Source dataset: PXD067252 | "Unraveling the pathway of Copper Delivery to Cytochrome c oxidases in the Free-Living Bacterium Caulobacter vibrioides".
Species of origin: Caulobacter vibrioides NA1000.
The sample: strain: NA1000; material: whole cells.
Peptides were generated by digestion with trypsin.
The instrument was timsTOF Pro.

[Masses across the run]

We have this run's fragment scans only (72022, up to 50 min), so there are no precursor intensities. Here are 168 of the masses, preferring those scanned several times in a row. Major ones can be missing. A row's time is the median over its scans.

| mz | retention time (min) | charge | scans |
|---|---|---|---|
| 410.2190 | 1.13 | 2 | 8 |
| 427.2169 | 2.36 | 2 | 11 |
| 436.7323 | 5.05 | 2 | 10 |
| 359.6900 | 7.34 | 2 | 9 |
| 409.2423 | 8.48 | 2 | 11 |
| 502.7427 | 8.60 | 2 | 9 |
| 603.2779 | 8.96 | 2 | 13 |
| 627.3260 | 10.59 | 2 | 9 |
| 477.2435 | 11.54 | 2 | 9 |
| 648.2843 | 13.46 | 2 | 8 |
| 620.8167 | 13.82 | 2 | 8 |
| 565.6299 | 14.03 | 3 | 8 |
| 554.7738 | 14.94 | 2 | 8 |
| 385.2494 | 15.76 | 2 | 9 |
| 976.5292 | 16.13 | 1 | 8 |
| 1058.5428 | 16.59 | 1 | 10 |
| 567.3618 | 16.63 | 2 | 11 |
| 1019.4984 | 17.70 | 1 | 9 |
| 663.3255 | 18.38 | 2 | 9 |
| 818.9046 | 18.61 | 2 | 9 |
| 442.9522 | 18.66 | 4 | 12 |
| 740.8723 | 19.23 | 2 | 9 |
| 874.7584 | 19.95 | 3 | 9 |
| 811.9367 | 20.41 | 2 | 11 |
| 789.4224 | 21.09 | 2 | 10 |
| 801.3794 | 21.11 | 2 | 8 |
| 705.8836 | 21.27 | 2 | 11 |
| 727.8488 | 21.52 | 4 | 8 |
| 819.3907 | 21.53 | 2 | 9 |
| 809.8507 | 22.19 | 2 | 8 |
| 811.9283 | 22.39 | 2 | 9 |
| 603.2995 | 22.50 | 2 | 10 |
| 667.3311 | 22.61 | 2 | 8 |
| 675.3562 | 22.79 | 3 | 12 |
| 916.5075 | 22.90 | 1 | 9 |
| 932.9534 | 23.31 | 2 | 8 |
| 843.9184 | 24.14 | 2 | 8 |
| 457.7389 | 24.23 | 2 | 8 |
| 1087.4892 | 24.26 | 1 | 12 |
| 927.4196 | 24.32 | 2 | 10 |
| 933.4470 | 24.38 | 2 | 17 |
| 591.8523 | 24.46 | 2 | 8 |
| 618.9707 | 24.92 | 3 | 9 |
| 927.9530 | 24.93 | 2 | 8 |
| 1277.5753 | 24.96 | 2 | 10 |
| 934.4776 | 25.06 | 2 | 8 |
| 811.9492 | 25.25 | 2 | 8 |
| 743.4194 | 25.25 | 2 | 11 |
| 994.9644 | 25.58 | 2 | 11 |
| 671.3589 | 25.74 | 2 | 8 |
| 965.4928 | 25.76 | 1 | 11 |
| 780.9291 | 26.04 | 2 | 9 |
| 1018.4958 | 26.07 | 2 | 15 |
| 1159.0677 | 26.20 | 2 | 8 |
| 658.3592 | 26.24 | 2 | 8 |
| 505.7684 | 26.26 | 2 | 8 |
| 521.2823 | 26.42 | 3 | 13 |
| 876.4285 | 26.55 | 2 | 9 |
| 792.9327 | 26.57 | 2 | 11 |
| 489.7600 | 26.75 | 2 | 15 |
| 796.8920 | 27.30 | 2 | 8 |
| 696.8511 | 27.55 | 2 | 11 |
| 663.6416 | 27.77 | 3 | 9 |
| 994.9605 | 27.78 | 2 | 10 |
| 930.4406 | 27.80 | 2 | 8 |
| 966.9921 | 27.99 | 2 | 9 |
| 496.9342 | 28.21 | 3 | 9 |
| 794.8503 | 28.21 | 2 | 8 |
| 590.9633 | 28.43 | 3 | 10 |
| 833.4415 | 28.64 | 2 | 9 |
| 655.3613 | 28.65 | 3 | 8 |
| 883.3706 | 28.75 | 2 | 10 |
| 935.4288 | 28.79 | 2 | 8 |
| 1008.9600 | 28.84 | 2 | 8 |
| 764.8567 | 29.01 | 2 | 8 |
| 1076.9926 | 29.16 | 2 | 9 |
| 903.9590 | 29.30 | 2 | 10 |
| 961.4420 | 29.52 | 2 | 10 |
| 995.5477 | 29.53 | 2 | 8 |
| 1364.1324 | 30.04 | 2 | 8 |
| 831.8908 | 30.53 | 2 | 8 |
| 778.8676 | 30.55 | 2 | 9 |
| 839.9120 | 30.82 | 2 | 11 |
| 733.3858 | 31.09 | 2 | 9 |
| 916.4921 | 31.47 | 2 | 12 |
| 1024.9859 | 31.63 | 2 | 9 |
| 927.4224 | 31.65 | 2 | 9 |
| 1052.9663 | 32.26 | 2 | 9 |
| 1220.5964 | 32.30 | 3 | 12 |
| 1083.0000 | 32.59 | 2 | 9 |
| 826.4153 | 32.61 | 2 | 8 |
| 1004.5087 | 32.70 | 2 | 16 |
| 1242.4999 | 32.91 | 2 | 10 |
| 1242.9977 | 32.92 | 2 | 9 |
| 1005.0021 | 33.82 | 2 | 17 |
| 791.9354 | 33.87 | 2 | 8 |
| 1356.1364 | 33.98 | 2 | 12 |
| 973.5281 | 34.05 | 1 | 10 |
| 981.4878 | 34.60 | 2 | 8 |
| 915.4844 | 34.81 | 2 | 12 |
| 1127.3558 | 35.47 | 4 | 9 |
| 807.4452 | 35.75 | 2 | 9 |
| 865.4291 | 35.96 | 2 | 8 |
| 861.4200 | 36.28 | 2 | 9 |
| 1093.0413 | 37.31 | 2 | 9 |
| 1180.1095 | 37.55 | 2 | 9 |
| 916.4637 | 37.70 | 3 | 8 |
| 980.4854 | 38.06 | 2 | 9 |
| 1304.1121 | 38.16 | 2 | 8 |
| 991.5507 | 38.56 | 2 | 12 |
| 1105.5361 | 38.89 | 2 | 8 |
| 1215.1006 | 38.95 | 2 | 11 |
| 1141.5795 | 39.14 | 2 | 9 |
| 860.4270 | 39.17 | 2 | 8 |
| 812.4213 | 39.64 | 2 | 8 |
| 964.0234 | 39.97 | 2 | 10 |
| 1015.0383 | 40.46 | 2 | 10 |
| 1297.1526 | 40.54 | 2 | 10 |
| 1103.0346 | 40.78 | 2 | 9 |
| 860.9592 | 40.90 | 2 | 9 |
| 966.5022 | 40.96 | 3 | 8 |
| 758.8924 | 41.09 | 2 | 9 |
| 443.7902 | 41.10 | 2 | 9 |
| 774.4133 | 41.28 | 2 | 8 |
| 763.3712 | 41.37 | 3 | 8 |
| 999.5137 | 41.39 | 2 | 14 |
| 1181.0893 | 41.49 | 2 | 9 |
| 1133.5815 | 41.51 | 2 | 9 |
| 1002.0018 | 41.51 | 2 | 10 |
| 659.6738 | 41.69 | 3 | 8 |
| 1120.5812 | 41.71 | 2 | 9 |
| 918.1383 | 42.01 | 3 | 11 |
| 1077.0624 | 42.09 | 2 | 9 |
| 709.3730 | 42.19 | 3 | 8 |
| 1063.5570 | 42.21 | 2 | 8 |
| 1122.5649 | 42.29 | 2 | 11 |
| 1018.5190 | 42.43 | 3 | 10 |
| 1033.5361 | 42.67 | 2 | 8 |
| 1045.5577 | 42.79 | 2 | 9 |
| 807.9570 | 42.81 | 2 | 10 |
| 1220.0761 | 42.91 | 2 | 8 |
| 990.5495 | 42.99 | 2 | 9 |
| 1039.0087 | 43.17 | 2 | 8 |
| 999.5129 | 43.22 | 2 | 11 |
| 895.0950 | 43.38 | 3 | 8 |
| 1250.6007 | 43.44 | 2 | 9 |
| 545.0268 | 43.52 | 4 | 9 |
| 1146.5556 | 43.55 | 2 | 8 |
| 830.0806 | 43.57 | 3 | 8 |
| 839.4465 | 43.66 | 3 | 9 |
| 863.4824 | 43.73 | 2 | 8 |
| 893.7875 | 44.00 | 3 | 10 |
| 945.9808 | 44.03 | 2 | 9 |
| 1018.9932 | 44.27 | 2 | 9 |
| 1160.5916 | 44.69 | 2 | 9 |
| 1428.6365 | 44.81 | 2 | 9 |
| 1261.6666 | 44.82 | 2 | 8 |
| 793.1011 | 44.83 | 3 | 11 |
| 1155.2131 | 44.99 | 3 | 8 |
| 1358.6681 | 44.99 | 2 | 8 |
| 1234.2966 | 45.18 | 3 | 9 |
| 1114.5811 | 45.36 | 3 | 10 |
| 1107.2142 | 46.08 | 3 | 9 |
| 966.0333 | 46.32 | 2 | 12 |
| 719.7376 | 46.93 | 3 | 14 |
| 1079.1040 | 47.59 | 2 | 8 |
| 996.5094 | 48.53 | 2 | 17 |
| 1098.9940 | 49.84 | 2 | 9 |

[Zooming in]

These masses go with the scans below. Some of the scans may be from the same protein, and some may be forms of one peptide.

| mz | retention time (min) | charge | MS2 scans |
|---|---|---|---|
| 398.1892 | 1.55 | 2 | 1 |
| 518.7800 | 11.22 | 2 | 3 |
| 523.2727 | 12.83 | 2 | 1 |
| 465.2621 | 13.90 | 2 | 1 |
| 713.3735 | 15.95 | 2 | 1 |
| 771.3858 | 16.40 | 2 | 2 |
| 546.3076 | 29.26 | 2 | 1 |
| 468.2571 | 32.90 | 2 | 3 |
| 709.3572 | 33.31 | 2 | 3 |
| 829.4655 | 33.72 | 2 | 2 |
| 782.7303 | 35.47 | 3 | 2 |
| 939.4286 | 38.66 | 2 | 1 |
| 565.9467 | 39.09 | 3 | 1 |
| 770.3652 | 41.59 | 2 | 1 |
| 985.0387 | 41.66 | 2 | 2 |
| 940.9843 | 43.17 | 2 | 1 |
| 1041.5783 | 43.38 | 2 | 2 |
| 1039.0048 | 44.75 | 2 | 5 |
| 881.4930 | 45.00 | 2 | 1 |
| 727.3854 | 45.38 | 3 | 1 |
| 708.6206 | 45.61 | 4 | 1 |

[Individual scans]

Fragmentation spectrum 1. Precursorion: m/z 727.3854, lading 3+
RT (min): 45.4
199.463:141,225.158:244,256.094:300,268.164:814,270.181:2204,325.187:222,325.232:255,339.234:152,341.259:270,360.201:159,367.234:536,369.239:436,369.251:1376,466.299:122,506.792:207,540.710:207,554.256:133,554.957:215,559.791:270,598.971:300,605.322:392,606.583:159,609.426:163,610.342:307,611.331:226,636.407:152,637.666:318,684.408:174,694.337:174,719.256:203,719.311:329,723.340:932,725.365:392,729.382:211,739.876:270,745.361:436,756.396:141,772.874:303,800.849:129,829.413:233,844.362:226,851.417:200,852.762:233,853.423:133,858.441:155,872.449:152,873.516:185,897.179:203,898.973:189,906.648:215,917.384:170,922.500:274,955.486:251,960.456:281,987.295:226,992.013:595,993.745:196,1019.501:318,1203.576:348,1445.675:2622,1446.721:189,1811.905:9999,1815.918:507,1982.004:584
Annotated peaks:
m/z 360.201: y3+
m/z 610.342: y5+
m/z 725.365: y6+
m/z 872.449: y7+
m/z 1019.501: y8+
m/z 559.791: y9++
m/z 1445.675: y12+
m/z 723.340: y12++
m/z 772.874: y13++
m/z 829.413: y14++
m/z 1811.905: y16+
m/z 637.666: y17+++
m/z 1982.004: y18+
m/z 270.181: b3+
m/z 369.251: b4+
m/z 466.299: b5+
m/z 636.407: b7+
m/z 268.164: AVP internal
m/z 325.187: AVPG internal
m/z 367.234: VAVP internal
Possible sequences:
#1 VVAVPGLVPDDVFFDHLANR [0.99]
Protein: Phenylalanine-4-hydroxylase (phhA, Q9A7V7)

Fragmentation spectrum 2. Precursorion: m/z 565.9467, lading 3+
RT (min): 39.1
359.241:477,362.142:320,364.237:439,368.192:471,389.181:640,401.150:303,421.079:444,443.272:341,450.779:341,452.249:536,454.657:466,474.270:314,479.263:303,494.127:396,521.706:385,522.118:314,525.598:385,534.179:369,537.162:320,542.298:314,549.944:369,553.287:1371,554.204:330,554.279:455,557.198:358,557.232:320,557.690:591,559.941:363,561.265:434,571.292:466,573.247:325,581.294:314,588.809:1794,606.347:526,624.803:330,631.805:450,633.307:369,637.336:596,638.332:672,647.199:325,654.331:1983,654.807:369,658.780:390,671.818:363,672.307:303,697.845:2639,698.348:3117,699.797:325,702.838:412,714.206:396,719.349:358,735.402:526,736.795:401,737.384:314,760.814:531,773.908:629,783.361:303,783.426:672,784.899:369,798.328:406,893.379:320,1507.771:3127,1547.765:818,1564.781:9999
Annotated peaks:
m/z 606.347: y4+
m/z 735.402: y5+
m/z 368.192: y5++
m/z 553.287: y8++
m/z 588.809: y9++
m/z 654.331: y10++
m/z 697.845: y11++
m/z 1507.771: y12+
m/z 1564.781: y13+
m/z 389.181: b4+
m/z 1547.765: y13-NH3+
m/z 773.908: y13-H2O++
m/z 573.247: b6-H2O+
m/z 559.941: precursor-H2O+++
m/z 698.348: y11++ isotope
Possible sequences:
#1 MGLSMAQLEEQFRR [0.99]
Protein: HipA-family phosphatidylinositol 3/4-kinase (CCNA_02858, A0A0H3CA56)

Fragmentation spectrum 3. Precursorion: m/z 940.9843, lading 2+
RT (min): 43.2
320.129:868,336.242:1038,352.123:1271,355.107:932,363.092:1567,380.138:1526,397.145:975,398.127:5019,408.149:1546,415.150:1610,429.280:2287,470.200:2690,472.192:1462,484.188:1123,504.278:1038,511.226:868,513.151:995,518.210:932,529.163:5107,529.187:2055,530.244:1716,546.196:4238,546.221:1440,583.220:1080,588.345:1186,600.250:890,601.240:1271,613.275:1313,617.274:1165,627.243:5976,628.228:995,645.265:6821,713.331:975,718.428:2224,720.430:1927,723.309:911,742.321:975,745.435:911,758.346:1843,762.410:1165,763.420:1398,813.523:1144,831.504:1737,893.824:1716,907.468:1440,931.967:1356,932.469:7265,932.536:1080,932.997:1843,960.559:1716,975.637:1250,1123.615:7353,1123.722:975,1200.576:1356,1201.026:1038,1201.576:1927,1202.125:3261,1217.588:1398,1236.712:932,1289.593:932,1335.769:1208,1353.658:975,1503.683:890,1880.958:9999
Annotated peaks:
m/z 429.280: y4+
m/z 718.428: y7+
m/z 831.504: y8+
m/z 960.559: y9+
m/z 1123.615: y10+
m/z 1236.712: y11+
m/z 1335.769: y12+
m/z 762.410: y14++
m/z 415.150: b4+
m/z 546.196: b5+
m/z 645.265: b6+
m/z 758.346: b7+
m/z 397.145: b4-H2O+
m/z 398.127: b4-NH3+
m/z 529.163: b5-NH3+
m/z 628.228: b6-NH3+
m/z 617.274: a6+
m/z 931.967: precursor-H2O++
m/z 932.469: precursor-NH3++
m/z 1880.958: precursor+
Possible sequences:
#1 QNDGMVIYELFAAGKPK [0.99]
Protein: Uncharacterized protein (CCNA_02100, A0A0H3CB36)

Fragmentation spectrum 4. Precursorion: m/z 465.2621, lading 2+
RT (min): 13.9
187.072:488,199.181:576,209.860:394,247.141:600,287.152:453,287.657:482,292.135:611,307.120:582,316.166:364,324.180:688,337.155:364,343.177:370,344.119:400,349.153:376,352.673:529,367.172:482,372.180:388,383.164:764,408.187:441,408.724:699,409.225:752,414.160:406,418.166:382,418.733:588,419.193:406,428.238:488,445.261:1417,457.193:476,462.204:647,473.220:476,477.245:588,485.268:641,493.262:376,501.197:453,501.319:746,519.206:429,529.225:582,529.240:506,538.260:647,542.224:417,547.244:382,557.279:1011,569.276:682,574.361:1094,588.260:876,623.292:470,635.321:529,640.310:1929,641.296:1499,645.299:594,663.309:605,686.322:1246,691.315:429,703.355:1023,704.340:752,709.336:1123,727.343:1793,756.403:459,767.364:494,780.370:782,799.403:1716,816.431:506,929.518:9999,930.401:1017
Annotated peaks:
m/z 445.261: y4+
m/z 287.657: y5++
m/z 703.355: y6+
m/z 816.431: y7+
m/z 408.724: y7++
m/z 485.268: b4+
m/z 428.238: y4-NH3+
m/z 557.279: y5-NH3+
m/z 686.322: y6-NH3+
m/z 343.177: y6-H2O++
m/z 799.403: y7-NH3+
m/z 199.181: a2+
m/z 929.518: precursor+
Possible sequences:
#1 LLEEGGRR [0.98]
Protein: HipA-family phosphatidylinositol 3/4-kinase (CCNA_02858, A0A0H3CA56)

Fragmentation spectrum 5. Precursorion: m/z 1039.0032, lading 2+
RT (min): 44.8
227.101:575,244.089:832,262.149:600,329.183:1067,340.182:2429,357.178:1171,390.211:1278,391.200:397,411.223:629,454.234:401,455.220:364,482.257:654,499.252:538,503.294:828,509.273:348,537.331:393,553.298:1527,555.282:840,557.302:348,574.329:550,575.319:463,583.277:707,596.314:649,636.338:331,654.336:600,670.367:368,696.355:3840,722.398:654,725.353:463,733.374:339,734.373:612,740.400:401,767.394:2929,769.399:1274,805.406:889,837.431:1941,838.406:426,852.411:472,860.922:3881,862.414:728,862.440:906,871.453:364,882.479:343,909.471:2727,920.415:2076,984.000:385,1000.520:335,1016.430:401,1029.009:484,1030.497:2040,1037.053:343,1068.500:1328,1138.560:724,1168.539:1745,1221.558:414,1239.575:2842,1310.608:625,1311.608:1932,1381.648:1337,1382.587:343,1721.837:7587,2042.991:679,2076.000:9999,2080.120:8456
Annotated peaks:
m/z 262.149: y2+
m/z 390.211: y3+
m/z 503.294: y4+
m/z 574.329: y5+
m/z 734.373: y6+
m/z 805.406: y7+
m/z 920.415: y8+
m/z 1168.539: y10+
m/z 1239.575: y11+
m/z 1310.608: y12+
m/z 1381.648: y13+
m/z 860.922: y16++
m/z 244.089: b3+
m/z 357.178: b4+
m/z 454.234: b5+
m/z 583.277: b6+
m/z 696.355: b7+
m/z 767.394: b8+
m/z 909.471: b10+
m/z 557.302: y5-NH3+
m/z 1221.558: y11-H2O+
m/z 852.411: y16-NH3++
m/z 329.183: a4+
m/z 555.282: a6+
m/z 1030.497: precursor-NH3++
m/z 391.200: AATF internal
m/z 411.223: PEIA internal
m/z 553.298: PEIAAA internal
Possible sequences:
#1 DAGLPEIAAATFDAC(cam)ALQSR [0.99]
Protein: Glycerol kinase (glpK, A0A0H3C917)

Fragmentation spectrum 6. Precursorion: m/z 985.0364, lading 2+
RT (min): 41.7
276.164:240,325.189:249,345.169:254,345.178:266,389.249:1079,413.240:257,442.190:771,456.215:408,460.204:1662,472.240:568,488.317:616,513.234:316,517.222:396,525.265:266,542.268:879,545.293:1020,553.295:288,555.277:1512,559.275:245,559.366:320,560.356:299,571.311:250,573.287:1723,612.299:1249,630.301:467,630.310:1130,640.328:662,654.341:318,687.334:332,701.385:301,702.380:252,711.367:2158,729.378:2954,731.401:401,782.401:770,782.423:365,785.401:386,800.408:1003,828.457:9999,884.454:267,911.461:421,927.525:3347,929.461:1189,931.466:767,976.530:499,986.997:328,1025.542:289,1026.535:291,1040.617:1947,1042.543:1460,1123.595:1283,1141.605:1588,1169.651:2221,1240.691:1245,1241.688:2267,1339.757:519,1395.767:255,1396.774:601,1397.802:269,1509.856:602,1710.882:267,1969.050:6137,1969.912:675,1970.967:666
Annotated peaks:
m/z 276.164: y2+
m/z 389.249: y3+
m/z 488.317: y4+
m/z 559.366: y5+
m/z 731.401: y7+
m/z 828.457: y8+
m/z 927.525: y9+
m/z 1040.617: y10+
m/z 1169.651: y11+
m/z 1240.691: y12+
m/z 1339.757: y13+
m/z 1396.774: y14+
m/z 1509.856: y15+
m/z 345.178: b4+
m/z 460.204: b5+
m/z 573.287: b6+
m/z 630.310: b7+
m/z 729.378: b8+
m/z 800.408: b9+
m/z 929.461: b10+
m/z 1042.543: b11+
m/z 1141.605: b12+
m/z 442.190: b5-H2O+
m/z 555.277: b6-H2O+
m/z 612.299: b7-H2O+
m/z 711.367: b8-H2O+
m/z 782.401: b9-H2O+
m/z 911.461: b10-H2O+
m/z 1123.595: b12-H2O+
m/z 545.293: a6+
m/z 701.385: a8+
m/z 976.530: precursor-NH3++
m/z 1969.050: precursor+
m/z 413.240: VAEI internal
m/z 553.295: PGDAVL internal
Possible sequences:
#1 ASVSDIGVAEIVPGDAVLTR [0.99]
Protein: Phenylalanine-4-hydroxylase (phhA, Q9A7V7)

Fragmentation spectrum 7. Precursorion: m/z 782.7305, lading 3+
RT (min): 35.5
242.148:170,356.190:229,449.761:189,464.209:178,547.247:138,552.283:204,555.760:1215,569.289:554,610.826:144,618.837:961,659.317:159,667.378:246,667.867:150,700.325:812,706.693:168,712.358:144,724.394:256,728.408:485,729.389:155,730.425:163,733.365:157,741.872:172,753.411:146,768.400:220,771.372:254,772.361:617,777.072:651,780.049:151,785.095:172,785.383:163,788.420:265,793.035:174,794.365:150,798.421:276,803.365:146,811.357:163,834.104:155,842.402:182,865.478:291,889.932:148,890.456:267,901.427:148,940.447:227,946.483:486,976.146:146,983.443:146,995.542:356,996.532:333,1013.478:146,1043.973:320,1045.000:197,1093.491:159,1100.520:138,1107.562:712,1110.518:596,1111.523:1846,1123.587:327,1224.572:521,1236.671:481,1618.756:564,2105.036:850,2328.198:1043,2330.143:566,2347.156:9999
Annotated peaks:
m/z 700.325: y6+
m/z 771.372: y7+
m/z 842.402: y8+
m/z 1013.478: y10+
m/z 1110.518: y11+
m/z 555.760: y11++
m/z 2105.036: y19+
m/z 242.148: b2+
m/z 356.190: b3+
m/z 1123.587: b9+
m/z 1236.671: b10+
m/z 618.837: b10++
m/z 667.378: b11++
m/z 724.394: b12++
m/z 788.420: b14++
m/z 1093.491: y11-NH3+
m/z 547.247: y11-NH3++
m/z 777.072: precursor-NH3+++
Possible sequences:
#1 IQNLFIHQELPNGAASTYSSR [0.90]
Protein: YjgP/YjgQ family membrane permease (CCNA_01762, A0A0H3C867)

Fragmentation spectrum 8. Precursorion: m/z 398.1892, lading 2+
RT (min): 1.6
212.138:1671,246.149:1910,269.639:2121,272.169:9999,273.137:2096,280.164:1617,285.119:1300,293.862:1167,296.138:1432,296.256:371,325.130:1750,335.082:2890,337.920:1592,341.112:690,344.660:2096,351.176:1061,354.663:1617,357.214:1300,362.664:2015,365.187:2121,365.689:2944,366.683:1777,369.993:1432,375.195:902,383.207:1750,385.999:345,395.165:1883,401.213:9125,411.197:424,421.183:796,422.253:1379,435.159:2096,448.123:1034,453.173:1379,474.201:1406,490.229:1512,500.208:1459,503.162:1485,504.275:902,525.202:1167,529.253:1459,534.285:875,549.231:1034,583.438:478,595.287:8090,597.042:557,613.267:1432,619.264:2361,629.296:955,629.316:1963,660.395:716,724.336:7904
Annotated peaks:
m/z 272.169: y2+
m/z 401.213: y3+
m/z 269.639: y4++
m/z 595.287: y5+
m/z 724.336: y6+
m/z 362.664: y6++
m/z 395.165: b4+
m/z 383.207: y3-H2O+
m/z 421.183: GHEP internal
m/z 453.173: EGHE internal
Possible sequences:
#1 AEGHEPR [0.99]
Protein: Glycerol kinase (glpK, A0A0H3C917)

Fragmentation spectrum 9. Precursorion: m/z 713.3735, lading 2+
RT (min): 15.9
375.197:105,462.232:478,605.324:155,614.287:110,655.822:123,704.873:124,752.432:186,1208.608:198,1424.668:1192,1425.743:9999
Annotated peaks:
m/z 375.197: y3+
m/z 462.232: y4+
m/z 752.432: b7+
m/z 1208.608: y11-NH3+
m/z 704.873: precursor-NH3++
m/z 1425.743: precursor+
Possible sequences:
#1 VTPVAQRPDSAER [0.90]
Protein: FecR family protein (CCNA_00595, A0A0H3C798)

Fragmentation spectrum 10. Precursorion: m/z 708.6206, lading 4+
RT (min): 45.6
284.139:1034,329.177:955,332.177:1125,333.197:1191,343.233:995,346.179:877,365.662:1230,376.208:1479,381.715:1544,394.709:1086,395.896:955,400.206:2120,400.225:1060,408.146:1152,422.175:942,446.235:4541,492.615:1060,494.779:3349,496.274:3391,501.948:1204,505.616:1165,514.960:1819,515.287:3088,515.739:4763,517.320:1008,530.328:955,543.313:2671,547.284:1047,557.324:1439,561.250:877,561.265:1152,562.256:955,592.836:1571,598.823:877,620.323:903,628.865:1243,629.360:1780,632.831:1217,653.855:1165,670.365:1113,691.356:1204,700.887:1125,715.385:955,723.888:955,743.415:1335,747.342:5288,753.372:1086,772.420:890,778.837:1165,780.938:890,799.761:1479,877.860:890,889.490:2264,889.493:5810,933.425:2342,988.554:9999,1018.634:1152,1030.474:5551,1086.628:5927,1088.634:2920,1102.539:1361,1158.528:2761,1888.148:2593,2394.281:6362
Annotated peaks:
m/z 446.235: y4+
m/z 561.265: y5+
m/z 747.342: y6+
m/z 933.425: y7+
m/z 1030.474: y8+
m/z 515.739: y8++
m/z 1158.528: y10+
m/z 620.323: b6+
m/z 691.356: b7+
m/z 346.179: b7++
m/z 889.490: b9+
m/z 988.554: b10+
m/z 494.779: b10++
m/z 592.836: b12++
m/z 501.948: b15+++
m/z 780.938: b16++
m/z 365.662: y6-NH3++
m/z 772.420: b8-H2O+
m/z 743.415: b15-H2O++
m/z 284.139: PW internal
Possible sequences:
#1 AAKPDHAVVVVPAFTGLGAPWWDAEAR [0.99]
Protein: Glycerol kinase (glpK, A0A0H3C917)

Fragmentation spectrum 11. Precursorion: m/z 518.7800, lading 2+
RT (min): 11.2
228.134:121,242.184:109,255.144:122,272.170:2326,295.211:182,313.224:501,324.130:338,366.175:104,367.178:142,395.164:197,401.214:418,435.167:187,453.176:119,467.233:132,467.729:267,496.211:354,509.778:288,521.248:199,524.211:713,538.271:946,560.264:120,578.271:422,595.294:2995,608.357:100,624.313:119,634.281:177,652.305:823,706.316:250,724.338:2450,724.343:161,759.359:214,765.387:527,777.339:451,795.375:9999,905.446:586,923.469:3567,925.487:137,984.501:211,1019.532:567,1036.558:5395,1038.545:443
Compared with scan 8, the neutral mass is about 241.18 Da heavier. The peaks in common include that scan's y2+, y3+, y5+ and y6+.
Annotated peaks:
m/z 272.170: y2+
m/z 401.214: y3+
m/z 538.271: y4+
m/z 595.294: y5+
m/z 724.338: y6+
m/z 795.375: y7+
m/z 923.469: y8+
m/z 242.184: b2+
m/z 313.224: b3+
m/z 765.387: b7+
m/z 255.144: y2-NH3+
m/z 521.248: y4-NH3+
m/z 578.271: y5-NH3+
m/z 295.211: b3-H2O+
m/z 509.778: precursor-H2O++
m/z 1036.558: precursor+
m/z 324.130: EGH internal
m/z 395.164: AEGH internal
m/z 453.176: EGHE internal
Possible sequences:
#1 LKAEGHEPR [0.99]
Protein: Glycerol kinase (glpK, A0A0H3C917)

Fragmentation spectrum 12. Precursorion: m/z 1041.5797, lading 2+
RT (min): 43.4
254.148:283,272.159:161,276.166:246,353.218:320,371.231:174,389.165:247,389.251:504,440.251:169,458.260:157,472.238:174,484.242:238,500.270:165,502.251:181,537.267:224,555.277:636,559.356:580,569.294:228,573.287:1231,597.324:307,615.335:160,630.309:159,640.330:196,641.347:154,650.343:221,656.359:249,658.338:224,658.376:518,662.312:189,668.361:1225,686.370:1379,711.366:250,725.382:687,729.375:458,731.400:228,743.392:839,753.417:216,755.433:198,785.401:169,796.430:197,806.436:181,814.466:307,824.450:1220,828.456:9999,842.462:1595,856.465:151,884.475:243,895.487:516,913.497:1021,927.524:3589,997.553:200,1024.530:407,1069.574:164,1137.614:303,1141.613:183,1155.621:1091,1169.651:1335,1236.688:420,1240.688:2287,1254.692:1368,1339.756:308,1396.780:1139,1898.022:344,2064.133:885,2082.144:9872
Compared with scan 6, the neutral mass is about 113.09 Da heavier. The peaks in common include scan 6's y5+, y7+, y8+, y9+, y11+, y12+, y13+ and y14+. Moved by the same mass: scan 6's b4+ to 458.260 (b5+ here), b5+ to 573.287 (b6+ here), b6+ to 686.370 (b7+ here), b7+ to 743.392 (b8+ here), b8+ to 842.462 (b9+ here).
Annotated peaks:
m/z 276.166: y2+
m/z 389.251: y3+
m/z 559.356: y5+
m/z 731.400: y7+
m/z 828.456: y8+
m/z 927.524: y9+
m/z 1169.651: y11+
m/z 1240.688: y12+
m/z 1339.756: y13+
m/z 1396.780: y14+
m/z 755.433: y15++
m/z 856.465: y17++
m/z 1898.022: y19+
m/z 272.159: b3+
m/z 371.231: b4+
m/z 458.260: b5+
m/z 573.287: b6+
m/z 686.370: b7+
m/z 743.392: b8+
m/z 842.462: b9+
m/z 913.497: b10+
m/z 1155.621: b12+
m/z 1254.692: b13+
m/z 254.148: b3-H2O+
m/z 353.218: b4-H2O+
m/z 440.251: b5-H2O+
m/z 555.277: b6-H2O+
m/z 668.361: b7-H2O+
m/z 725.382: b8-H2O+
m/z 824.450: b9-H2O+
m/z 895.487: b10-H2O+
m/z 1024.530: b11-H2O+
m/z 1137.614: b12-H2O+
m/z 1236.688: b13-H2O+
m/z 658.376: a7+
m/z 814.466: a9+
m/z 2082.144: precursor+
m/z 389.165: SVSD internal
Possible sequences:
#1 LASVSDIGVAEIVPGDAVLTR [0.99]
Protein: Phenylalanine-4-hydroxylase (phhA, Q9A7V7)

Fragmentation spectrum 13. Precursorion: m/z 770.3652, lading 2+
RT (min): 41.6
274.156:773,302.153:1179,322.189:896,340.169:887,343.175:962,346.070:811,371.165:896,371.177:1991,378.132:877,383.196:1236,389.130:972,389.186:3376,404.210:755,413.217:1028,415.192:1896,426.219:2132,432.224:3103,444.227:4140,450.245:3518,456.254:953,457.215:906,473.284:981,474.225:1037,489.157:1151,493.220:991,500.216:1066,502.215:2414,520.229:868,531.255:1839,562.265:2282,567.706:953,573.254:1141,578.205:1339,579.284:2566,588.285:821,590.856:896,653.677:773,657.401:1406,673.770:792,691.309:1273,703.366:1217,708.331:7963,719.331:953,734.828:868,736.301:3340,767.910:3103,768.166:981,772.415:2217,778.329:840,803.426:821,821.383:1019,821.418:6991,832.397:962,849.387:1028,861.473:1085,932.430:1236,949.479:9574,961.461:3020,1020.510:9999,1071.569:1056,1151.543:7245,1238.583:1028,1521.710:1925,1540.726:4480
Annotated peaks:
m/z 322.189: y2+
m/z 450.245: y3+
m/z 579.284: y4+
m/z 708.331: y5+
m/z 821.418: y6+
m/z 949.479: y7+
m/z 1020.510: y8+
m/z 1151.543: y9+
m/z 1238.583: y10+
m/z 302.153: b3+
m/z 389.186: b4+
m/z 520.229: b5+
m/z 719.331: b7+
m/z 832.397: b8+
m/z 961.461: b9+
m/z 562.265: y4-NH3+
m/z 691.309: y5-NH3+
m/z 932.430: y7-NH3+
m/z 371.177: b4-H2O+
m/z 502.215: b5-H2O+
m/z 573.254: b6-H2O+
m/z 274.156: a3+
m/z 444.227: MAQL internal
Possible sequences:
#1 MGLSMAQLEEQFR [0.99]
Protein: HipA-family phosphatidylinositol 3/4-kinase (CCNA_02858, A0A0H3CA56)
Probable co-eluting peptide: DDFEALLNDSMGGR, 2+, precursor 770.34. Ions: b3+ 378.132, b5+ 578.205, y7+ 736.301, y8+ 849.387

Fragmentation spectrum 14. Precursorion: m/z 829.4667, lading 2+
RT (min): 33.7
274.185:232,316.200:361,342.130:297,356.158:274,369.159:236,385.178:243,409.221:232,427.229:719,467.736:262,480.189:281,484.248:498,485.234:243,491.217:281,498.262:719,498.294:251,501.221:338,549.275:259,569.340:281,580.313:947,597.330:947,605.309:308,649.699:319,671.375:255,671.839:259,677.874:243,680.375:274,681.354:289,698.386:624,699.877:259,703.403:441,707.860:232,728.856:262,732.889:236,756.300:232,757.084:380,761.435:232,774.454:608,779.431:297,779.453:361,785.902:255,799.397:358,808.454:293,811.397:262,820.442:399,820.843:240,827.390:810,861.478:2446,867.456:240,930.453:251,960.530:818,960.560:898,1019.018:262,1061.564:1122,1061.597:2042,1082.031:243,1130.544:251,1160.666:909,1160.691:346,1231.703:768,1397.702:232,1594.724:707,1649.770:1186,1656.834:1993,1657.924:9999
Annotated peaks:
m/z 274.185: y2+
m/z 703.403: y7+
m/z 774.454: y8+
m/z 861.478: y9+
m/z 960.560: y10+
m/z 1061.597: y11+
m/z 1160.666: y12+
m/z 1231.703: y13+
m/z 680.375: y14++
m/z 427.229: b5+
m/z 498.262: b6+
m/z 597.330: b7+
m/z 698.386: b8+
m/z 671.375: y14-H2O++
m/z 699.877: y15-H2O++
m/z 409.221: b5-H2O+
m/z 580.313: b7-NH3+
m/z 681.354: b8-NH3+
m/z 779.431: b9-H2O+
m/z 867.456: b10-NH3+
m/z 569.340: a7+
m/z 1657.924: precursor+
Possible sequences:
#1 LGAGQAVTVSASGATLVR [0.99]
Protein: FecR family protein (CCNA_00595, A0A0H3C798)

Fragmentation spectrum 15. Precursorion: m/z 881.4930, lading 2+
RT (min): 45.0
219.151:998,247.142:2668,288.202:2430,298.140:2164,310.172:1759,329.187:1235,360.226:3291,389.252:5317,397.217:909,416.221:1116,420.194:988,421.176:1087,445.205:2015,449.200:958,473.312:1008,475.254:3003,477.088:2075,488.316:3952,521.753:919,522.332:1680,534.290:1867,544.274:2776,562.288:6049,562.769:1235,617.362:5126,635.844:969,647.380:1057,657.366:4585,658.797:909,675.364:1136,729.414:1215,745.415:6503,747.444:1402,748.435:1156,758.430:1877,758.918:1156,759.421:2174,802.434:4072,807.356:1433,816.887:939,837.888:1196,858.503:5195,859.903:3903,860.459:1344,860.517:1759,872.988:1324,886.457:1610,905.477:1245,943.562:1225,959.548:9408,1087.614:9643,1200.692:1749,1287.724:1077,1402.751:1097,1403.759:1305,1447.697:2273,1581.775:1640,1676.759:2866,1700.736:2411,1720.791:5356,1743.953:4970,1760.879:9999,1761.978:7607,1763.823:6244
Annotated peaks:
m/z 288.202: y2+
m/z 389.252: y3+
m/z 488.316: y4+
m/z 617.362: y5+
m/z 745.415: y6+
m/z 858.503: y7+
m/z 959.548: y8+
m/z 1087.614: y9+
m/z 1200.692: y10+
m/z 1287.724: y11+
m/z 1402.751: y12+
m/z 758.430: y13++
m/z 247.142: b2+
m/z 360.226: b3+
m/z 475.254: b4+
m/z 562.288: b5+
m/z 675.364: b6+
m/z 635.844: y11-NH3++
m/z 544.274: b5-H2O+
m/z 657.366: b6-H2O+
m/z 886.457: b8-H2O+
m/z 219.151: a2+
m/z 534.290: a5+
m/z 872.988: precursor-NH3++
m/z 1761.978: precursor+
m/z 1403.759: y12+ isotope
Possible sequences:
#1 FVIDSIQTLQEVTLR [0.99]
Protein: Phenylalanine-4-hydroxylase (phhA, Q9A7V7)

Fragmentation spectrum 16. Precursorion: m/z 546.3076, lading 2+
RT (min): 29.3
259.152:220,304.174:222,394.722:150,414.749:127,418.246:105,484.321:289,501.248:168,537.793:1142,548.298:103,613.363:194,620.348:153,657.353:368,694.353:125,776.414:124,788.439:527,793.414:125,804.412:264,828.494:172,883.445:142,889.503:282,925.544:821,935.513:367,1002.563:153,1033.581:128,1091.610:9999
Annotated peaks:
m/z 620.348: y5+
m/z 788.439: y7+
m/z 394.722: y7++
m/z 935.513: y8+
m/z 304.174: b2+
m/z 804.412: b7+
m/z 418.246: y3-NH3+
m/z 776.414: a7+
m/z 537.793: precursor-NH3++
m/z 1091.610: precursor+
Possible sequences:
#1 RFPAGQFIR [0.99]
Protein: Phenylalanine-4-hydroxylase (phhA, Q9A7V7)

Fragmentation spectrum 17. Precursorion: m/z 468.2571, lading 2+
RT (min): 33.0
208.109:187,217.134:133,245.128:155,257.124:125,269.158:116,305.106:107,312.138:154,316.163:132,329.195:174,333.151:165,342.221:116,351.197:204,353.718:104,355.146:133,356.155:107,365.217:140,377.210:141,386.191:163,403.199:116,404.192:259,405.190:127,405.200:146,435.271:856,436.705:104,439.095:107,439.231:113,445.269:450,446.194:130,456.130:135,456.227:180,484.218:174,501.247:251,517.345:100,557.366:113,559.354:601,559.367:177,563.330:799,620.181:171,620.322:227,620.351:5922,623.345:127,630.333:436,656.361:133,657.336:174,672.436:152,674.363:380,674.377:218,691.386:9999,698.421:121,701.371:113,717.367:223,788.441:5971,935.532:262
Annotated peaks:
m/z 435.271: y3+
m/z 563.330: y4+
m/z 620.351: y5+
m/z 691.386: y6+
m/z 788.441: y7+
m/z 245.128: b2+
m/z 316.163: b3+
m/z 501.247: b5+
m/z 674.363: y6-NH3+
m/z 484.218: b5-NH3+
m/z 217.134: a2+
m/z 257.124: AGQ internal
m/z 404.192: AGQF internal
Possible sequences:
#1 FPAGQFIR [0.99]
Protein: Phenylalanine-4-hydroxylase (phhA, Q9A7V7)

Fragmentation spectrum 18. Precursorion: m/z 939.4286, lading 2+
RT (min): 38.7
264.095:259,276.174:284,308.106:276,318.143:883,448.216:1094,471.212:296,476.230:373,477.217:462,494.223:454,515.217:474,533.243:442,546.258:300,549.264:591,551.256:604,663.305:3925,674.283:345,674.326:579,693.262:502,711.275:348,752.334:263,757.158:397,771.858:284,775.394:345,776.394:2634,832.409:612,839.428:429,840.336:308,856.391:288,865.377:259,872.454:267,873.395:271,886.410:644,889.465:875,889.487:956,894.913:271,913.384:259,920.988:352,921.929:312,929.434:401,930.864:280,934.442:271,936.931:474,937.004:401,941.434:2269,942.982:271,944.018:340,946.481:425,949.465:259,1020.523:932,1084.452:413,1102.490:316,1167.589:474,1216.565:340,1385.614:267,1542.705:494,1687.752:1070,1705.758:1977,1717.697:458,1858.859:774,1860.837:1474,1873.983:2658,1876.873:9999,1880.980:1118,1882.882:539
Annotated peaks:
m/z 448.216: y4+
m/z 549.264: y5+
m/z 663.305: y6+
m/z 776.394: y7+
m/z 889.465: y8+
m/z 1020.523: y9+
m/z 1167.589: y10+
m/z 1542.705: y14+
m/z 771.858: y14++
m/z 1705.758: y15+
m/z 494.223: b5+
m/z 551.256: b6+
m/z 711.275: b7+
m/z 1102.490: b10+
m/z 872.454: y8-NH3+
m/z 1687.752: y15-H2O+
m/z 894.913: y16-H2O++
m/z 318.143: b3-H2O+
m/z 533.243: b6-H2O+
m/z 693.262: b7-H2O+
m/z 840.336: b8-H2O+
m/z 1084.452: b10-H2O+
Possible sequences:
#1 ATYGTGC(cam)FMLINTGTDR [0.99]
Protein: Glycerol kinase (glpK, A0A0H3C917)

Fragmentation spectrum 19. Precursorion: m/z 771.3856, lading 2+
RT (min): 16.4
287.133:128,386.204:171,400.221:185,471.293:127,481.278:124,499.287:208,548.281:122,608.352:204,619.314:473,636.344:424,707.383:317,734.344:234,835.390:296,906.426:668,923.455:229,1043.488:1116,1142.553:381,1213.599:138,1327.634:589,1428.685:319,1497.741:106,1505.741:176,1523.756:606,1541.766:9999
Annotated peaks:
m/z 548.281: y5+
m/z 619.314: y6+
m/z 734.344: y7+
m/z 835.390: y8+
m/z 906.426: y9+
m/z 1043.488: y10+
m/z 1142.553: y11+
m/z 1213.599: y12+
m/z 1327.634: y14+
m/z 1428.685: y15+
m/z 400.221: b5+
m/z 499.287: b6+
m/z 636.344: b7+
m/z 707.383: b8+
m/z 923.455: b10+
m/z 481.278: b6-H2O+
m/z 471.293: a6+
m/z 608.352: a7+
m/z 1541.766: precursor+
m/z 287.133: ATN internal
Possible sequences:
#1 LTGGAVHATDATNASR [0.99]
Protein: Glycerol kinase (glpK, A0A0H3C917)

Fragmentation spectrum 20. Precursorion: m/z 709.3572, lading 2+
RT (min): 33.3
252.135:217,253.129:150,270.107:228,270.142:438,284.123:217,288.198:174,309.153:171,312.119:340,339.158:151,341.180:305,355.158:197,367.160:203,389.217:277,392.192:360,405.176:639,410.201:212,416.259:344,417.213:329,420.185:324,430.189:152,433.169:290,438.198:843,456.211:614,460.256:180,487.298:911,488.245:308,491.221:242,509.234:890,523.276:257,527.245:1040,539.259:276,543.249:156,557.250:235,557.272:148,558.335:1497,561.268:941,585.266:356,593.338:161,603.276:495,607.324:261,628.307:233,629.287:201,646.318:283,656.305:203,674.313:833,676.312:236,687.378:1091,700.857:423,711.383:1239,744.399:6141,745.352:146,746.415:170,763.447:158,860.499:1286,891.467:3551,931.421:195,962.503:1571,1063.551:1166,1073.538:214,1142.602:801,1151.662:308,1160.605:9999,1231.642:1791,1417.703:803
Annotated peaks:
m/z 416.259: y3+
m/z 487.298: y4+
m/z 558.335: y5+
m/z 687.378: y6+
m/z 744.399: y7+
m/z 891.467: y8+
m/z 962.503: y9+
m/z 1063.551: y10+
m/z 1160.605: y11+
m/z 1231.642: y12+
m/z 355.158: b4+
m/z 456.211: b5+
m/z 527.245: b6+
m/z 674.313: b7+
m/z 931.421: b10+
m/z 523.276: y10-H2O++
m/z 1142.602: y11-H2O+
m/z 607.324: y12-H2O++
m/z 438.198: b5-H2O+
m/z 509.234: b6-H2O+
m/z 656.305: b7-H2O+
m/z 646.318: a7+
m/z 1417.703: precursor+
m/z 252.135: APT-H2O internal
m/z 270.142: APT internal
m/z 284.123: DAP internal
m/z 341.180: APTA internal
m/z 405.176: AFGE internal
m/z 417.213: PTAF internal
m/z 603.276: PTAFGE internal
Possible sequences:
#1 ADAPTAFGEAAQLR [0.99]
Protein: Glycerol kinase (glpK, A0A0H3C917)

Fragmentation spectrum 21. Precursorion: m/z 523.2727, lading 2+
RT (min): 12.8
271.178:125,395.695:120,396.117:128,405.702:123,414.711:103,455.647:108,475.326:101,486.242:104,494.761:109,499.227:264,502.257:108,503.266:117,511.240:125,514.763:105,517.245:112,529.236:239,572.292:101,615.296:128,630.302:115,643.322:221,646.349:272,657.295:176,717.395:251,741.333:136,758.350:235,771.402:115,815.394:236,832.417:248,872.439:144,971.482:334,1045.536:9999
Annotated peaks:
m/z 646.349: y5+
m/z 717.395: y6+
m/z 832.417: y7+
m/z 494.761: y8++
m/z 529.236: b5+
m/z 657.295: b6+
m/z 271.178: y2-NH3+
m/z 815.394: y7-NH3+
m/z 971.482: y8-NH3+
m/z 514.763: precursor-NH3++
m/z 1045.536: precursor+
Possible sequences:
#1 GRDAEQTLR [0.99]
Protein: FecR family protein (CCNA_00595, A0A0H3C798)

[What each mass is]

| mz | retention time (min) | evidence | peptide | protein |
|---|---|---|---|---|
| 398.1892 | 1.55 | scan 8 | AEGHEPR | glpK |
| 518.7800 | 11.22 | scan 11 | LKAEGHEPR | glpK |
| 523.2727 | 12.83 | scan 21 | GRDAEQTLR | FecR family protein (A0A0H3C798) |
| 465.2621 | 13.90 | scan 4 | LLEEGGRR | HipA-family phosphatidylinositol 3/4-kinase (A0A0H3CA56) |
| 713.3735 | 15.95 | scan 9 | VTPVAQRPDSAER | FecR family protein (A0A0H3C798) |
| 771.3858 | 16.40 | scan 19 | LTGGAVHATDATNASR | glpK |
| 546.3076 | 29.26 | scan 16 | RFPAGQFIR | phhA |
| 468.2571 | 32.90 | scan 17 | FPAGQFIR | phhA |
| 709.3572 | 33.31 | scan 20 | ADAPTAFGEAAQLR | glpK |
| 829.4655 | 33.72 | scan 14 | LGAGQAVTVSASGATLVR | FecR family protein (A0A0H3C798) |
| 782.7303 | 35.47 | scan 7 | IQNLFIHQELPNGAASTYSSR | YjgP/YjgQ family membrane permease (A0A0H3C867) |
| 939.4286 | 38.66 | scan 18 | ATYGTGC(cam)FMLINTGTDR | glpK |
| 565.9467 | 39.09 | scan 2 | MGLSMAQLEEQFRR | HipA-family phosphatidylinositol 3/4-kinase (A0A0H3CA56) |
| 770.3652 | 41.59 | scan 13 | MGLSMAQLEEQFR | HipA-family phosphatidylinositol 3/4-kinase (A0A0H3CA56) |
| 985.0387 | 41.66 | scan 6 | ASVSDIGVAEIVPGDAVLTR | phhA |
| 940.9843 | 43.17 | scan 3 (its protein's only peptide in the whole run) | QNDGMVIYELFAAGKPK | Uncharacterized protein (A0A0H3CB36) (rests on one peptide) |
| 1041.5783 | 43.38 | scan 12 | LASVSDIGVAEIVPGDAVLTR | phhA |
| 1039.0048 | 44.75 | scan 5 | DAGLPEIAAATFDAC(cam)ALQSR | glpK |
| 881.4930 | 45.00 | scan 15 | FVIDSIQTLQEVTLR | phhA |
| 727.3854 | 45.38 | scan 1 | VVAVPGLVPDDVFFDHLANR | phhA |
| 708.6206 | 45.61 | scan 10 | AAKPDHAVVVVPAFTGLGAPWWDAEAR | glpK |

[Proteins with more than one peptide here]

- Scans 1, 6, 12, 15, 16 and 17: 6 peptides of Phenylalanine-4-hydroxylase (phhA, Q9A7V7). These scans cover residues 86-114, 233-247 and 256-276 of its 294 residues.
- Scans 2, 4 and 13: 3 peptides of HipA-family phosphatidylinositol 3/4-kinase (CCNA_02858, A0A0H3CA56). These scans cover residues 248-255 and 302-315 of its 435 residues.
- Scans 5, 8, 10, 11, 18, 19 and 20: 7 peptides of Glycerol kinase (glpK, A0A0H3C917). These scans cover residues 114-122, 172-187, 261-277, 333-359, 368-387 and 395-408 of its 496 residues.
- Scans 9, 14 and 21: 3 peptides of FecR family protein (CCNA_00595, A0A0H3C798). These scans cover residues 50-62 and 217-243 of its 329 residues.